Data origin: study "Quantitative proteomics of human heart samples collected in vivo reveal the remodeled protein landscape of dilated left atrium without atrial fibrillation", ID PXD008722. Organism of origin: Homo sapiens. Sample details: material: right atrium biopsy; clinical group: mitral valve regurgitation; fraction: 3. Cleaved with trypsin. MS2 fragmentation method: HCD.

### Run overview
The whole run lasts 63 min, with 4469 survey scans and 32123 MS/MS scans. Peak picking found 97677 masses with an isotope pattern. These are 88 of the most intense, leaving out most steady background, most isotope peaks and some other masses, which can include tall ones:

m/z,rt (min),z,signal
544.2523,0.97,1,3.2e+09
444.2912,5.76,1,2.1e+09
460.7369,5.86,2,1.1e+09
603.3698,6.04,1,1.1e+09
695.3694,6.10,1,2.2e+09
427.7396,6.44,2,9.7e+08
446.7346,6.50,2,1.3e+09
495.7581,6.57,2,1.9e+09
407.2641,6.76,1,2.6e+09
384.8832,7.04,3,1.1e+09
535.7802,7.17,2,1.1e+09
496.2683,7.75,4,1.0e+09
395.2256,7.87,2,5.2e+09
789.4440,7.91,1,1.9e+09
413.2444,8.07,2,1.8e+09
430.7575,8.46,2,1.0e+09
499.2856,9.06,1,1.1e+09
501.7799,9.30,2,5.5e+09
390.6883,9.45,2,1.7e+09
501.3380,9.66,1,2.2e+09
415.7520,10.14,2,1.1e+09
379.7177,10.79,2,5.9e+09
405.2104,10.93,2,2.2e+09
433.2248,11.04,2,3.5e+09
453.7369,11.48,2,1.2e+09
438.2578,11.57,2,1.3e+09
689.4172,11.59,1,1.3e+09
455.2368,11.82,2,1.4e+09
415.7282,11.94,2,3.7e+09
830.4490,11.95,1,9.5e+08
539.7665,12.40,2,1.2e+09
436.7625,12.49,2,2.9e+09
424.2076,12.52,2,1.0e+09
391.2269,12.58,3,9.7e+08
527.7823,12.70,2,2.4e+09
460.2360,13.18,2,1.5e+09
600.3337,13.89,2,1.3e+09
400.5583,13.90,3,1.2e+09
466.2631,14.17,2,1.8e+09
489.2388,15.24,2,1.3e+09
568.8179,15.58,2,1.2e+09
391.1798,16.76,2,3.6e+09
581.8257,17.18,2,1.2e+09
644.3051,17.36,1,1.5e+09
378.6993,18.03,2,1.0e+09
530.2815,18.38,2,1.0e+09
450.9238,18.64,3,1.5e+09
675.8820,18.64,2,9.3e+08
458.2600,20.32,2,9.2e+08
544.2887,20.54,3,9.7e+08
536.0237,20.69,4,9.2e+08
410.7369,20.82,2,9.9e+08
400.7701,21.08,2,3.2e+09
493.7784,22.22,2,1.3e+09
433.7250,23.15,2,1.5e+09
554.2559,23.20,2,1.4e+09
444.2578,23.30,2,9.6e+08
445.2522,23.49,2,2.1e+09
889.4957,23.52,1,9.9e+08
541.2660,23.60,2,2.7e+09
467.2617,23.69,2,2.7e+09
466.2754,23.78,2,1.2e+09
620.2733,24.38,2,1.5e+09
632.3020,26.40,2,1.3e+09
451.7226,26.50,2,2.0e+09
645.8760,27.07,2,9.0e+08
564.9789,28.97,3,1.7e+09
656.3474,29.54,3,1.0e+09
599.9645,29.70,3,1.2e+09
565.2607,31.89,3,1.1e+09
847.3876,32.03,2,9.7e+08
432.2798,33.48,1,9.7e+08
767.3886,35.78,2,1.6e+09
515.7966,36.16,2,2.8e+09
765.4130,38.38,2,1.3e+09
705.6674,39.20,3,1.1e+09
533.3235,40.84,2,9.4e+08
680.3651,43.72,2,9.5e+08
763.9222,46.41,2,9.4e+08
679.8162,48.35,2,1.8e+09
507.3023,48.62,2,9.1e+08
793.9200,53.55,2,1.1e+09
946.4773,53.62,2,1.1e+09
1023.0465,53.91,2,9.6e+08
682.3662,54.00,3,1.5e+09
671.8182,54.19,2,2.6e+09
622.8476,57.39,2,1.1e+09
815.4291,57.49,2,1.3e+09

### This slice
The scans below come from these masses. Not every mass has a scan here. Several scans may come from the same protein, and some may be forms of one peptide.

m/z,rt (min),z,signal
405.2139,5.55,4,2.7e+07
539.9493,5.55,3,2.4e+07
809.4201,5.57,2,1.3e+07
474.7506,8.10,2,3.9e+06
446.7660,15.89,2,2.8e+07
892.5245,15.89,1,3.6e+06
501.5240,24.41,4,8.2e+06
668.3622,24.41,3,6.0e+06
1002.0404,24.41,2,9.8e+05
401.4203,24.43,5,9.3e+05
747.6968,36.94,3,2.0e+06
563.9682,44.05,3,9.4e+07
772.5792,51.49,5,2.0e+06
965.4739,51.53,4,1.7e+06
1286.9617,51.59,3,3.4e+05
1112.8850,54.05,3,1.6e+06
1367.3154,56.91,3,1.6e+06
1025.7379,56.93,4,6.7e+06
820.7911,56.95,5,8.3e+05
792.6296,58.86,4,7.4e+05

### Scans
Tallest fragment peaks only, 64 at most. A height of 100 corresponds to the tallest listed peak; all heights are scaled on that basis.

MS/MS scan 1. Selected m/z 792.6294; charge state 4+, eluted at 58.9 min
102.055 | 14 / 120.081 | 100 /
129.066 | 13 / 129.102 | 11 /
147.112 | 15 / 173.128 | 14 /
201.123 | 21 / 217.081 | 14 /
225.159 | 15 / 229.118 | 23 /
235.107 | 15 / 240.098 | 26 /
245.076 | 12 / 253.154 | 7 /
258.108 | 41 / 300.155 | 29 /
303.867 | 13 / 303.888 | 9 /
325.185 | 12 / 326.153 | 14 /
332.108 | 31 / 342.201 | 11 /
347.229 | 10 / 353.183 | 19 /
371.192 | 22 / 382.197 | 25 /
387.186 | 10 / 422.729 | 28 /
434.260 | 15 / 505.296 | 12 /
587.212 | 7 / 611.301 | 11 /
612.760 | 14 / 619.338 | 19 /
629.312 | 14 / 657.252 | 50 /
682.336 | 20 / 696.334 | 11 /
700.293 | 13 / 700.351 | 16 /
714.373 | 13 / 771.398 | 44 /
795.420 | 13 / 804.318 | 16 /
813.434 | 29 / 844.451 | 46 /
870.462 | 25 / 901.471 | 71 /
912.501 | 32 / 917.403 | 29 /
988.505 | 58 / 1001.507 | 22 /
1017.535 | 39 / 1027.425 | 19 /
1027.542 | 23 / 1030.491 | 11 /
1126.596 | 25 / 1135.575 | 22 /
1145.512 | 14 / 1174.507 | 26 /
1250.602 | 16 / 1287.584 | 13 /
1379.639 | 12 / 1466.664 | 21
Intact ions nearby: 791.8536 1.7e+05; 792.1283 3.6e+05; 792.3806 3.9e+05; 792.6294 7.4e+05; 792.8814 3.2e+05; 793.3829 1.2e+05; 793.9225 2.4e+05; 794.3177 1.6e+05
Interpretation: EQLPPMSEDFLLDALSEDFSGPQNASSLK picked at isotope +2 (secure, 99%)
Protein: Calpastatin (CAST, P20810)
Peak identities: y1 (147.112), y3 (347.229), y4 (434.260), y5 (505.296), y5++ (253.154), y6 (619.338), y8 (844.451), y8++ (422.729), y9 (901.471), y10 (988.505), y11 (1135.575), y12 (1250.602), y13 (1379.639), y14 (1466.664), b2 (258.108), b3 (371.192), b6 (696.334), b10 (1174.507), b11 (1287.584), y1-H2O (129.102), b2-H2O (240.098), b3-H2O (353.183), a1 (102.055), int LS-CO (173.128), int LS (201.123), int SE (217.081), int LD (229.118), int FS (235.107), int ED (245.076), int LDA (300.155), int PPM (326.153), int SED (332.108), int LLD (342.201), int DALS (387.186), int PPMSED (657.252), imm F (120.081)

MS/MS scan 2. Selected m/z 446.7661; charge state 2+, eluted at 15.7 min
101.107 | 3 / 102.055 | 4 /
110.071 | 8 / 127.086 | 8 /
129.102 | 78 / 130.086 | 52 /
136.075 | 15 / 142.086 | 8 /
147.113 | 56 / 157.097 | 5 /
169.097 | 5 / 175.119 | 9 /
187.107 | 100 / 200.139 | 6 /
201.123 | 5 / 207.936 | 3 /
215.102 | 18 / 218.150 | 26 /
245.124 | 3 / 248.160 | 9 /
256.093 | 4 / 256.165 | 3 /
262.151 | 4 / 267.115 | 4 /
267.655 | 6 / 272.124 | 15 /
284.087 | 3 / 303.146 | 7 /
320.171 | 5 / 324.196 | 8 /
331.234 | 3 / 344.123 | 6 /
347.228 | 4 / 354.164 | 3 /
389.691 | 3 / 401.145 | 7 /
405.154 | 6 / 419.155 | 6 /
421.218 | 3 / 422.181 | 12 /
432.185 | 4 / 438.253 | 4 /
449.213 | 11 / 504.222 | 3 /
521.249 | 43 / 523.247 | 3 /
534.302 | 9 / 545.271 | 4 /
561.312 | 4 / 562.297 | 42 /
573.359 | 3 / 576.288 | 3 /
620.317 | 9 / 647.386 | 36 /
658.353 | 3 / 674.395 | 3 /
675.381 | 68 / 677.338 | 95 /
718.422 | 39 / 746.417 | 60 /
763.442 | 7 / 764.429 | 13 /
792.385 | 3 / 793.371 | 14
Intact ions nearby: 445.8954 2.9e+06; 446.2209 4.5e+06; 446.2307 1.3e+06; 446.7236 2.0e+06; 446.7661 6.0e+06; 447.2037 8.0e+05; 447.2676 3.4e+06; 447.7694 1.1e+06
Interpretation: YRELLAK (secure, 99%)
Protein: Calpastatin (CAST, P20810)
Peak identities: y1 (147.113), y2 (218.150), y3 (331.234), y5 (573.359), b2 (320.171), b3 (449.213), b4 (562.297), b5 (675.381), b6 (746.417), y1-H2O (129.102), y1-NH3 (130.086), y2-H2O (200.139), y2-NH3 (201.123), b2-NH3 (303.146), b3-NH3 (432.185), b4-NH3 (545.271), b5-NH3 (658.353), a3 (421.218), a4 (534.302), a5 (647.386), a6 (718.422), precursor-NH3++ (438.253), imm K (101.107), imm E (102.055), imm Y (136.075)

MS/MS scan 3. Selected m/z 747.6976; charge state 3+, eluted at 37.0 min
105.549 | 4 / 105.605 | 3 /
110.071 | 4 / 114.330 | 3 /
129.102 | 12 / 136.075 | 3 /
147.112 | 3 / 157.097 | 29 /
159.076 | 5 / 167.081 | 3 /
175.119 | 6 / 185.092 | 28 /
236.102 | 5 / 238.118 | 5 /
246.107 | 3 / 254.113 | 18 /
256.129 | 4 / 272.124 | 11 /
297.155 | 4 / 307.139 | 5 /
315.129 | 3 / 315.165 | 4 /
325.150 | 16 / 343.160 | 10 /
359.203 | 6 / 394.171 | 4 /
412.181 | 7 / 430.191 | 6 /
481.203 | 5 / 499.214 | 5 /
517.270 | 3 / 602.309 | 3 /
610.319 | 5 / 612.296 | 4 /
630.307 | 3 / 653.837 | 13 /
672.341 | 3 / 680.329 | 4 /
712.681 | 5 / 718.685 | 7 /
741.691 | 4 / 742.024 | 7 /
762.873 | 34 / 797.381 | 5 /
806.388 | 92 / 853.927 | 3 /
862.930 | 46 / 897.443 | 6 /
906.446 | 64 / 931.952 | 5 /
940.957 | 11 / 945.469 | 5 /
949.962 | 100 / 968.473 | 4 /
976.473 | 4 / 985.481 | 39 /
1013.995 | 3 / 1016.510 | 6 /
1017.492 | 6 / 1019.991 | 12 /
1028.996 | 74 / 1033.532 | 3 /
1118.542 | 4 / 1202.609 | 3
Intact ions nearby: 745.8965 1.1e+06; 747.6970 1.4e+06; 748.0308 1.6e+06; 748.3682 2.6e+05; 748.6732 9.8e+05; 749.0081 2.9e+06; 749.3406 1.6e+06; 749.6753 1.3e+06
Interpretation: SPSASSLSSMSSVASSVSSRPSR (secure, 99%)
Protein: CAP-Gly domain-containing linker protein 1 (CLIP1, P30622)
Peak identities: y1 (175.119), y3 (359.203), y10 (1033.532), y10++ (517.270), y12++ (610.319), y13++ (653.837), y15++ (762.873), y16++ (806.388), y17++ (862.930), y18++ (906.446), y19++ (949.962), y20++ (985.481), y21++ (1028.996), y22+++ (718.685), b2 (185.092), b3 (272.124), b4 (343.160), b5 (430.191), b7 (630.307), y6-NH3 (672.341), y9-NH3 (945.469), y10-NH3 (1016.510), y12-NH3 (1202.609), y16-H2O++ (797.381), y17-H2O++ (853.927), y18-H2O++ (897.443), y19-H2O++ (940.957), y20-H2O++ (976.473), y21-H2O++ (1019.991), b2-H2O (167.081), b3-H2O (254.113), b4-H2O (325.150), b5-H2O (412.181), b6-H2O (499.214), b7-H2O (612.296), a2 (157.097), a4 (315.165), a7 (602.309), precursor-H2O+++ (741.691), precursor-NH3+++ (742.024), int SA (159.076), int PSA-H2O (238.118), int SAS (246.107), int PSA (256.129)

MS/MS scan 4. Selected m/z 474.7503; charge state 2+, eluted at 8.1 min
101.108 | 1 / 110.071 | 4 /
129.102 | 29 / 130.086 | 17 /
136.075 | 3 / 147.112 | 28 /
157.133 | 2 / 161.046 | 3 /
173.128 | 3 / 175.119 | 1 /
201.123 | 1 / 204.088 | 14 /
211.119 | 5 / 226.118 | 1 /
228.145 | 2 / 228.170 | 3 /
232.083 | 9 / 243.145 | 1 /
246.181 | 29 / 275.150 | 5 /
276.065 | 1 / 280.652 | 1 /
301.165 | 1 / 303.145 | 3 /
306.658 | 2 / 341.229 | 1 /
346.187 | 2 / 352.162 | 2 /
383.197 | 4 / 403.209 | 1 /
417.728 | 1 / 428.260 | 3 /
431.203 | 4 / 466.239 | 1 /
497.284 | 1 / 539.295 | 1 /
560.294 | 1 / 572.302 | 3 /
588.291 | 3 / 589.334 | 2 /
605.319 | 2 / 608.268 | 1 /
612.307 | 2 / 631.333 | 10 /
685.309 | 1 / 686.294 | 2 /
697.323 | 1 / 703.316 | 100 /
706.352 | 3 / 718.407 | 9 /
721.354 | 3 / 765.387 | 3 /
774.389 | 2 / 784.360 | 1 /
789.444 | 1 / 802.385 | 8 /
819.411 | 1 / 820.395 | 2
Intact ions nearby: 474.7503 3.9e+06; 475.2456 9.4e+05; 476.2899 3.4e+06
Interpretation: ARLSC(+57.02)DVK (secure, 99%)
Protein: Gephyrin (GPHN, Q9NQX3)
Peak identities: y1 (147.112), y2 (246.181), y5 (608.268), y6 (721.354), b2 (228.145), b3 (341.229), b4 (428.260), b5 (588.291), b6 (703.316), b6++ (352.162), b7 (802.385), y1-H2O (129.102), y1-NH3 (130.086), y2-H2O (228.170), b2-NH3 (211.119), b6-H2O (685.309), b6-NH3 (686.294), a5 (560.294), a7 (774.389), precursor-NH3++ (466.239), int LS-CO (173.128), int LS (201.123), int C(+57.02)D (276.065), imm K (101.108)

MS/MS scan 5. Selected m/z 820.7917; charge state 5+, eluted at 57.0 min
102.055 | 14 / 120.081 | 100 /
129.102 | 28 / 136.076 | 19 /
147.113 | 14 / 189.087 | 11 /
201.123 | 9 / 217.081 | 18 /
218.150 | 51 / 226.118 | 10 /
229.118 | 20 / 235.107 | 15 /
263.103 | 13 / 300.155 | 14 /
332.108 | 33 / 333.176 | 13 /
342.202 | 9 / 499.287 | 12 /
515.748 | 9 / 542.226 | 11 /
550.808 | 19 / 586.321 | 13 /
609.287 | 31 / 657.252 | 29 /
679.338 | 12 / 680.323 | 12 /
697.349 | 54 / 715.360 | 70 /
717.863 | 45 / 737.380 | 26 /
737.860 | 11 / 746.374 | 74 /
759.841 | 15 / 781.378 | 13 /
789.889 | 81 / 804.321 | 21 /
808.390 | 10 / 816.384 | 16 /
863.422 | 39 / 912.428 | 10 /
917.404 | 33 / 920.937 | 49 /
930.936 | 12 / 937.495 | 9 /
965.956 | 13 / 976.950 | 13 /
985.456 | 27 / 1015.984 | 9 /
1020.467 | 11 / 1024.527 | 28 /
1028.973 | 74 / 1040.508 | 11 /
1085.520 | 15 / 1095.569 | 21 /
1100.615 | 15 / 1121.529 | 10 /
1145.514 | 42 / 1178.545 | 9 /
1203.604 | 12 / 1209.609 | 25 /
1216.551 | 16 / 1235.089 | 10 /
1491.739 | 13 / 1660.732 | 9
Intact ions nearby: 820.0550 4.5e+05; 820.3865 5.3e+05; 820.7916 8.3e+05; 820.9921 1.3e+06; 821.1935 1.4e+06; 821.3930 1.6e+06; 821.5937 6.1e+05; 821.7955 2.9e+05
Interpretation: ESKEQLPPMSEDFLLDALSEDFSGPQNASSLKFEDAK (secure, 99%)
Protein: Calpastatin (CAST, P20810)
Peak identities: y1 (147.113), y2 (218.150), y3 (333.176), y5 (609.287), y6 (737.380), y8 (937.495), y9 (1024.527), y10 (1095.569), y11 (1209.609), y13++ (717.863), y14 (1491.739), y14++ (746.374), y15++ (789.889), y16++ (863.422), y17++ (920.937), y18++ (985.456), y19++ (1028.973), y20++ (1085.520), y22++ (1178.545), y23++ (1235.089), b2 (217.081), b6 (715.360), b9 (1040.508), b13++ (759.841), b14++ (816.384), b17++ (965.956), y1-H2O (129.102), y2-NH3 (201.123), y14-NH3++ (737.860), y15-NH3++ (781.378), y17-NH3++ (912.428), y18-NH3++ (976.950), y19-NH3++ (1020.467), b6-H2O (697.349), b20-H2O++ (1121.529), a1 (102.055), a2 (189.087), int PQ (226.118), int LD (229.118), int FS (235.107), int DF (263.103), int LDA (300.155), int SED (332.108), int LLD (342.202), int KEQL (499.287), int PPMSE (542.226), int PPMSED (657.252), imm F (120.081)

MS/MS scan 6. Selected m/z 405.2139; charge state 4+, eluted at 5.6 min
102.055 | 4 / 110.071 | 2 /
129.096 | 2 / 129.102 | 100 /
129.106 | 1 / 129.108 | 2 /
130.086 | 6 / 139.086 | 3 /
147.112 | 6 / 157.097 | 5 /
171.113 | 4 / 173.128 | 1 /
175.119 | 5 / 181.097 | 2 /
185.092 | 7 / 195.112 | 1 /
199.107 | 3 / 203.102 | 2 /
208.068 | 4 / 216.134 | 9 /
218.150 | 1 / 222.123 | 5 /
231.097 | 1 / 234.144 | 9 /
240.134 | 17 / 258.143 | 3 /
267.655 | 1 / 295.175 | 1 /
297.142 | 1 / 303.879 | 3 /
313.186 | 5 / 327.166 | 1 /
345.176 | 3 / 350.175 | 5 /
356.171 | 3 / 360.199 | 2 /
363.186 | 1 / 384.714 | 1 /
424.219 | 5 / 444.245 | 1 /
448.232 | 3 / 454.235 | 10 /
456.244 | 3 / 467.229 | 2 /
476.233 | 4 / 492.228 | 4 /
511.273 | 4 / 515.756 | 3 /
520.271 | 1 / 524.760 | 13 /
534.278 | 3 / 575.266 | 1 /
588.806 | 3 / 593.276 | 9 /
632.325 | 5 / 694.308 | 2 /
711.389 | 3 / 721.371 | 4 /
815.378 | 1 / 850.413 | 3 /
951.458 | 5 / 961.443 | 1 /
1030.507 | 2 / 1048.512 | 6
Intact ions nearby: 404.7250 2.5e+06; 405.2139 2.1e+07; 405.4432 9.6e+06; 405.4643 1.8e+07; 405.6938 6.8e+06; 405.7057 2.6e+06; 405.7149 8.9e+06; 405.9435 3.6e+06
Interpretation: EKPSKPTEKTEESK (secure, 99%)
Protein: Calpastatin (CAST, P20810)
Peak identities: y1 (147.112), y2 (234.144), y3 (363.186), y4 (492.228), y5 (593.276), y5++ (297.142), y6 (721.371), y7 (850.413), y8 (951.458), y8++ (476.233), y9 (1048.512), y9++ (524.760), y9+++ (350.175), y10++ (588.806), y11++ (632.325), y12+++ (454.235), b2 (258.143), b7++ (384.714), y1-H2O (129.102), y1-NH3 (130.086), y2-H2O (216.134), y3-H2O (345.176), y5-H2O (575.266), y8-H2O++ (467.229), y9-H2O (1030.507), y9-H2O++ (515.756), b2-H2O (240.134), b4-H2O (424.219), a1 (102.055), int PS-CO (157.097), int PT-CO (171.113), int PT-H2O (181.097), int PS (185.092), int PT (199.107), int TE-CO (203.102), int TE (231.097), int KPS-H2O (295.175), int KPS (313.186), int KPTE (456.244)

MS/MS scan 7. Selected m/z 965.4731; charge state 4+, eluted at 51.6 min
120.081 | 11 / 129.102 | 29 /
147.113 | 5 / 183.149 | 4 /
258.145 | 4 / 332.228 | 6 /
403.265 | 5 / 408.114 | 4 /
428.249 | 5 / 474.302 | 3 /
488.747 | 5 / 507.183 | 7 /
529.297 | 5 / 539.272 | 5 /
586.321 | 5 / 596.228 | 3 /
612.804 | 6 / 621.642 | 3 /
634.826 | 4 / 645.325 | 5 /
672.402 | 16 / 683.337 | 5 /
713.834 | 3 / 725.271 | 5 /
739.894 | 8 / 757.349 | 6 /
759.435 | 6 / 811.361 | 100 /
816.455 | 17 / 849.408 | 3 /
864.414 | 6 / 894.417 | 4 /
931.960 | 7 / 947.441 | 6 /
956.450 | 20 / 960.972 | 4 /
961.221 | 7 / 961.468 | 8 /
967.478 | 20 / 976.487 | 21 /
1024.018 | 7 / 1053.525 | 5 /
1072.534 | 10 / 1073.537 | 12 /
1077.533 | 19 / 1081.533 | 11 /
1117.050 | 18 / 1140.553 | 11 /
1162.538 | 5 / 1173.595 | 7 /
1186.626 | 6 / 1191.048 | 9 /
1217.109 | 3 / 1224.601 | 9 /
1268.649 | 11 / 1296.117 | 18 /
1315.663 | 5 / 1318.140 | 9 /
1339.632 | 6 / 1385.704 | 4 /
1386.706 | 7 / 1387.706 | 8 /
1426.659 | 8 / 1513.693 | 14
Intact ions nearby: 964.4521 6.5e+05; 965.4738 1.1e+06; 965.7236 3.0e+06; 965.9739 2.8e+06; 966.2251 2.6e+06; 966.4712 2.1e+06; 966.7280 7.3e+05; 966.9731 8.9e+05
Interpretation: KEGITGPPADSSKPIGPDDAIDALSSDFTC(+57.02)GSPTAAGKK (secure, 99%)
Protein: Calpastatin (CAST, P20810)
Peak identities: y1 (147.113), y3 (332.228), y4 (403.265), y5 (474.302), y7 (672.402), y8 (759.435), y9 (816.455), y10 (976.487), y10++ (488.747), y11 (1077.533), y11++ (539.272), y12 (1224.601), y12++ (612.804), y13 (1339.632), y14 (1426.659), y14++ (713.834), y15 (1513.693), y15++ (757.349), y17++ (849.408), y23++ (1162.538), y24++ (1191.048), y26++ (1296.117), y26+++ (864.414), b2 (258.145), b4 (428.249), b5 (529.297), b6 (586.321), b11 (1053.525), b12 (1140.553), b13 (1268.649), b13++ (634.826), b15++ (739.894), b19++ (931.960), b19+++ (621.642), b20++ (967.478), b20+++ (645.325), b21++ (1024.018), b22++ (1081.533), b23++ (1117.050), b24++ (1173.595), b25++ (1217.109), b27++ (1318.140), y1-H2O (129.102), b22-H2O++ (1072.534), precursor-H2O++++ (960.972), precursor-NH3++++ (961.221), imm F (120.081), precursor-NH3++++ iso1 (961.468)

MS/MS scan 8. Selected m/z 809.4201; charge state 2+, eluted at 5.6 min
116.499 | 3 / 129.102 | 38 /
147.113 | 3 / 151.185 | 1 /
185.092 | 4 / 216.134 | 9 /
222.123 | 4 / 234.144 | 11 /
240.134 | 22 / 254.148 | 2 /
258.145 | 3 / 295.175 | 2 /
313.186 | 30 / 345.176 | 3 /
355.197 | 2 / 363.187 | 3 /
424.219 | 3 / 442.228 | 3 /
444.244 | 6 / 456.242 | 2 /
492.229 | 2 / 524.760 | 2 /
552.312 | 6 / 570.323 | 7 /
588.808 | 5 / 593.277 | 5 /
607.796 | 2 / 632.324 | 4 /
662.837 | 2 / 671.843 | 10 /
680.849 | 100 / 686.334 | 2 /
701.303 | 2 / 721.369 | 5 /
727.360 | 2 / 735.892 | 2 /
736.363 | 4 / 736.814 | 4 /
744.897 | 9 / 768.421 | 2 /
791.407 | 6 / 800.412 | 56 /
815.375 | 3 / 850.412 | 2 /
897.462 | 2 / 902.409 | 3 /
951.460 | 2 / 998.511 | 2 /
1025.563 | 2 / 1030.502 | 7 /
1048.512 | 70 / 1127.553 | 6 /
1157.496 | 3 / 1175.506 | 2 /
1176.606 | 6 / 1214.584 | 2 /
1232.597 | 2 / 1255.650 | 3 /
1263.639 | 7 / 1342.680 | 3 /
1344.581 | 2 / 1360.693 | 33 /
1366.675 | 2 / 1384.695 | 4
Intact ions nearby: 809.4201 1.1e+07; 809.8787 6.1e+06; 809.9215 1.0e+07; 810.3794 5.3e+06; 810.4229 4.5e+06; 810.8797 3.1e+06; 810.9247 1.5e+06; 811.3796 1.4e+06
The same neutral mass as scan 6, in a different charge state and at about the same time. Shared peaks include that scan's y5, y6, y7, y8, y9, y9++, y10++ and y11++.
Interpretation: EKPSKPTEKTEESK (secure, 99%)
Protein: Calpastatin (CAST, P20810)
Peak identities: y1 (147.113), y2 (234.144), y3 (363.187), y4 (492.229), y5 (593.277), y6 (721.369), y7 (850.412), y8 (951.460), y9 (1048.512), y9++ (524.760), y10 (1176.606), y10++ (588.808), y11 (1263.639), y11++ (632.324), y12 (1360.693), y12++ (680.849), y13++ (744.897), b2 (258.145), b3 (355.197), b4 (442.228), b5 (570.323), b7 (768.421), b8 (897.462), b9 (1025.563), b11 (1255.650), b12 (1384.695), b13++ (736.363), y1-H2O (129.102), y2-H2O (216.134), y3-H2O (345.176), y9-H2O (1030.502), y12-H2O (1342.680), y12-H2O++ (671.843), y13-H2O++ (735.892), b2-H2O (240.134), b4-H2O (424.219), b5-H2O (552.312), b12-H2O (1366.675), b13-H2O++ (727.360), precursor-H2O++ (800.412), int PS (185.092), int KPS-H2O (295.175), int KPS (313.186), int KPTE (456.242), int PTEKTE (686.334)

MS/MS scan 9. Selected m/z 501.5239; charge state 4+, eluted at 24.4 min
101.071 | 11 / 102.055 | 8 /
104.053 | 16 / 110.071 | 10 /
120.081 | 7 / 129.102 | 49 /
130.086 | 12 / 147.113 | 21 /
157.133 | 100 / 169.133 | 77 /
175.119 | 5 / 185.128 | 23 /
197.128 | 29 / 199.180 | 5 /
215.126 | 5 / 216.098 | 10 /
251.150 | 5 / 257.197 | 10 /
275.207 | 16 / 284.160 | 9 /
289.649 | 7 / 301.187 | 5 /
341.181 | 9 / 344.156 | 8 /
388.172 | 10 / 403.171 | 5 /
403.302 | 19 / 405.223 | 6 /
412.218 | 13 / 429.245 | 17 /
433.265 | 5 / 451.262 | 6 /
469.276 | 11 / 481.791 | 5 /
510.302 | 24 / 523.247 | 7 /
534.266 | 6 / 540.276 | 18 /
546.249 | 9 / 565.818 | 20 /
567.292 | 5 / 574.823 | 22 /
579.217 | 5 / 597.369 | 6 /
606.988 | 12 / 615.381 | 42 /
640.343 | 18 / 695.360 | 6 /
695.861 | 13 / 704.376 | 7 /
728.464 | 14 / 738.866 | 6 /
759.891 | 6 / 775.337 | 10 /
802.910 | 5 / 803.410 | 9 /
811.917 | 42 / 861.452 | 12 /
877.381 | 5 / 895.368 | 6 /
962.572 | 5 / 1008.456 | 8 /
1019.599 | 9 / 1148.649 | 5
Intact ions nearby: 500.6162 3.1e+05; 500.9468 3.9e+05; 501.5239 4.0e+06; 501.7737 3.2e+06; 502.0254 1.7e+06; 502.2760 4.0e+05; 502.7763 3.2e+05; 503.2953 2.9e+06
Interpretation: AIPVSQQMEGPHLPN(+0.98)KKK (secure, 98%)
Protein: Calpastatin (CAST, P20810)
Peak identities: y1 (147.113), y2 (275.207), y3 (403.302), y5 (615.381), y6 (728.464), y7++ (433.265), y8 (962.572), y8++ (481.791), y9 (1019.599), y9++ (510.302), y10 (1148.649), y10++ (574.823), y11++ (640.343), y12++ (704.376), y14++ (811.917), y15++ (861.452), y16+++ (606.988), b2 (185.128), y1-H2O (129.102), y1-NH3 (130.086), y2-H2O (257.197), y10-H2O++ (565.818), y12-NH3++ (695.861), y13-NH3++ (759.891), y14-H2O++ (802.910), y14-NH3++ (803.410), a2 (157.133), int PV-CO (169.133), int PV (197.128), int SQ (216.098), int HL (251.150), int PVS (284.160), int PN(+0.98)K (341.181), int SQQ (344.156), int GPHL (405.223), int PVSQ (412.218), int PN(+0.98)KK (469.276), int PVSQQ (540.276), imm Q (101.071), imm E (102.055), imm M (104.053), imm H (110.071)

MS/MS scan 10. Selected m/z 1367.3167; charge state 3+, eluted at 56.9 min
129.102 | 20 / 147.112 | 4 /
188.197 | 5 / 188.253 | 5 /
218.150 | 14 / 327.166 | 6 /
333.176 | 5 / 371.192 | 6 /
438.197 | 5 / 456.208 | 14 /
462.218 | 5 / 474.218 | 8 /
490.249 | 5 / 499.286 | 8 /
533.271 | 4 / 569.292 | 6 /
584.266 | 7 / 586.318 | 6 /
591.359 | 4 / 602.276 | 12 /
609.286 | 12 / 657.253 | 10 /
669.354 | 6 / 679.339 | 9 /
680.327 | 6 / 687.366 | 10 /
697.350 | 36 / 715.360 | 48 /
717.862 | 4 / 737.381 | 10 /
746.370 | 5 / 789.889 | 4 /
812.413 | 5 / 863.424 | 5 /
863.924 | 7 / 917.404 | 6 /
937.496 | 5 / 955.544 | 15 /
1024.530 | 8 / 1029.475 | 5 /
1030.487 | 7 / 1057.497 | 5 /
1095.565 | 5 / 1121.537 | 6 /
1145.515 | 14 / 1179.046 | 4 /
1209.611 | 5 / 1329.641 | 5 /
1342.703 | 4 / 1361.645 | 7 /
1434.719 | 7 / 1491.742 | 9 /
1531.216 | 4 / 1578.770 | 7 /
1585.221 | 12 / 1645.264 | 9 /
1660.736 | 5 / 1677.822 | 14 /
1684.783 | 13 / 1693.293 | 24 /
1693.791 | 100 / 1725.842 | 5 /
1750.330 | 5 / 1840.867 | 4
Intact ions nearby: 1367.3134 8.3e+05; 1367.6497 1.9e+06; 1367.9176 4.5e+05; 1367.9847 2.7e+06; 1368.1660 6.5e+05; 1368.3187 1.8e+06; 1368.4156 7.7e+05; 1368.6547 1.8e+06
Same neutral mass as scan 5, in a different charge state and at about the same time. Shared peaks include scan 5's y9, y10, y11, y13++, y14, y14++, y15++ and y16++.
Interpretation: ESKEQLPPMSEDFLLDALSEDFSGPQNASSLKFEDAK (secure, 99%)
Protein: Calpastatin (CAST, P20810)
Peak identities: y1 (147.112), y2 (218.150), y3 (333.176), y4 (462.218), y5 (609.286), y6 (737.381), y8 (937.496), y9 (1024.530), y10 (1095.565), y11 (1209.611), y13 (1434.719), y13++ (717.862), y14 (1491.742), y14++ (746.370), y15 (1578.770), y15++ (789.889), y16 (1725.842), y16++ (863.424), y17 (1840.867), y31++ (1693.293), b4 (474.218), b5 (602.276), b6 (715.360), b7 (812.413), y1-H2O (129.102), y31-NH3++ (1684.783), b3-H2O (327.166), b4-H2O (456.208), b5-H2O (584.266), b6-H2O (697.350), b15-H2O++ (863.924), b19-NH3++ (1057.497), b20-H2O++ (1121.537), b21-H2O++ (1179.046), a6 (687.366), precursor-NH3+++ (1361.645), int EQL (371.192), int KEQL (499.286), int PPMSED (657.253)

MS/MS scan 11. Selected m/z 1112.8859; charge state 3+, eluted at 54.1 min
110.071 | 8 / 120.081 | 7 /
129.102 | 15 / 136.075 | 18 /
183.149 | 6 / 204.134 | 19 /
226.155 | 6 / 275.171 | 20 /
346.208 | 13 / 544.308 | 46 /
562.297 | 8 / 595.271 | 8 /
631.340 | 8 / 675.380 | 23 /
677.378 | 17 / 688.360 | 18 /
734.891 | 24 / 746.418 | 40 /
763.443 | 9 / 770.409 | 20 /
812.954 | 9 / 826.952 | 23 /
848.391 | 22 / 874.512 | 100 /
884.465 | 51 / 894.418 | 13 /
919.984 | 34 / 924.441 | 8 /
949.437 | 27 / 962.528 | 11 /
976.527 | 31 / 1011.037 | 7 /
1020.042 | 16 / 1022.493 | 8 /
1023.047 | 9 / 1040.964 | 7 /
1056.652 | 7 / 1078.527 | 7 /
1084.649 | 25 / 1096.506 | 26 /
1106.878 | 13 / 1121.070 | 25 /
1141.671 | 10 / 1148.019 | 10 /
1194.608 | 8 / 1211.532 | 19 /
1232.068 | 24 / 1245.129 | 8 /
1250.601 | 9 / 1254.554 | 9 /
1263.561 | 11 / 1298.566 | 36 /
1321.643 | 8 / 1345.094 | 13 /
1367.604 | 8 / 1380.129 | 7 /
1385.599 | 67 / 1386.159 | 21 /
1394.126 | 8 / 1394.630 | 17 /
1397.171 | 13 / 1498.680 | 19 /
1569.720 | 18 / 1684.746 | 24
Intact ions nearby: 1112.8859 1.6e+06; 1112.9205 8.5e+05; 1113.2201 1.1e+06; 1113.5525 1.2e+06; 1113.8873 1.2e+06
Against scan 2, the neutral mass is about 2444.12 Da heavier. The peaks in common include scan 2's b4, b5 and b6.
Interpretation: YRELLAKPIGPDDAIDALSSDFTC(+57.02)GSPTAAGK (secure, 99%)
Protein: a variant or close relative of Calpastatin (CAST, P20810)
Peak identities: y2 (204.134), y3 (275.171), y4 (346.208), y6 (544.308), y7 (631.340), y8 (688.360), y9 (848.391), y10 (949.437), y11 (1096.506), y12 (1211.532), y13 (1298.566), y14 (1385.599), y15 (1498.680), y16 (1569.720), y17 (1684.746), y25++ (1232.068), b4 (562.297), b5 (675.380), b6 (746.418), b7 (874.512), b9 (1084.649), b10 (1141.671), b12++ (677.378), b13++ (734.891), b14++ (770.409), b15++ (826.952), b16++ (884.465), b17++ (919.984), b18++ (976.527), b19++ (1020.042), b21++ (1121.070), b22++ (1194.608), b23++ (1245.129), b26++ (1397.171), y1-H2O (129.102), y21-H2O++ (1040.964), b19-H2O++ (1011.037), a9 (1056.652), precursor-H2O+++ (1106.878), int KP (226.155), int PIGPDD (595.271), imm F (120.081), imm Y (136.075)

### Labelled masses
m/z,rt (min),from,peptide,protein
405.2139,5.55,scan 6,EKPSKPTEKTEESK,CAST
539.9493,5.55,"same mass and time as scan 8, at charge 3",EKPSKPTEKTEESK,CAST
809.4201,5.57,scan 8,EKPSKPTEKTEESK,CAST
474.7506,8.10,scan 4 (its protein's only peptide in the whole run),ARLSC(+57.02)DVK,GPHN (rests on one peptide)
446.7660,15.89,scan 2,YRELLAK,CAST
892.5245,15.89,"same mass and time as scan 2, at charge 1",YRELLAK,CAST
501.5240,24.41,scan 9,AIPVSQQMEGPHLPN(+0.98)KKK,CAST
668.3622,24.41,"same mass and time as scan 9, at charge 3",AIPVSQQMEGPHLPN(+0.98)KKK,CAST
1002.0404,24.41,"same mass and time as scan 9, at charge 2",AIPVSQQMEGPHLPN(+0.98)KKK,CAST
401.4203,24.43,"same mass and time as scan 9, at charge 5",AIPVSQQMEGPHLPN(+0.98)KKK,CAST
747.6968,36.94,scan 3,SPSASSLSSMSSVASSVSSRPSR,CLIP1
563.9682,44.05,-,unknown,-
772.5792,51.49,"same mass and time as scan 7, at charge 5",KEGITGPPADSSKPIGPDDAIDALSSDFTC(+57.02)GSPTAAGKK,CAST
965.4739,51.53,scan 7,KEGITGPPADSSKPIGPDDAIDALSSDFTC(+57.02)GSPTAAGKK,CAST
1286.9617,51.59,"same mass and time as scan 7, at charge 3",KEGITGPPADSSKPIGPDDAIDALSSDFTC(+57.02)GSPTAAGKK,CAST
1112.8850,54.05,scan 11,YRELLAKPIGPDDAIDALSSDFTC(+57.02)GSPTAAGK,a variant or close relative of CAST
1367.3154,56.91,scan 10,ESKEQLPPMSEDFLLDALSEDFSGPQNASSLKFEDAK,CAST
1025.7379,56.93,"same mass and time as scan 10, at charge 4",ESKEQLPPMSEDFLLDALSEDFSGPQNASSLKFEDAK,CAST
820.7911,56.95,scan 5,ESKEQLPPMSEDFLLDALSEDFSGPQNASSLKFEDAK,CAST
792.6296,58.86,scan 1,EQLPPMSEDFLLDALSEDFSGPQNASSLK picked at isotope +2,CAST

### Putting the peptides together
- Scans 1, 2, 5, 6, 7, 8, 9, 10 and 11: 7 peptides of Calpastatin (CAST, P20810) or of its close relatives.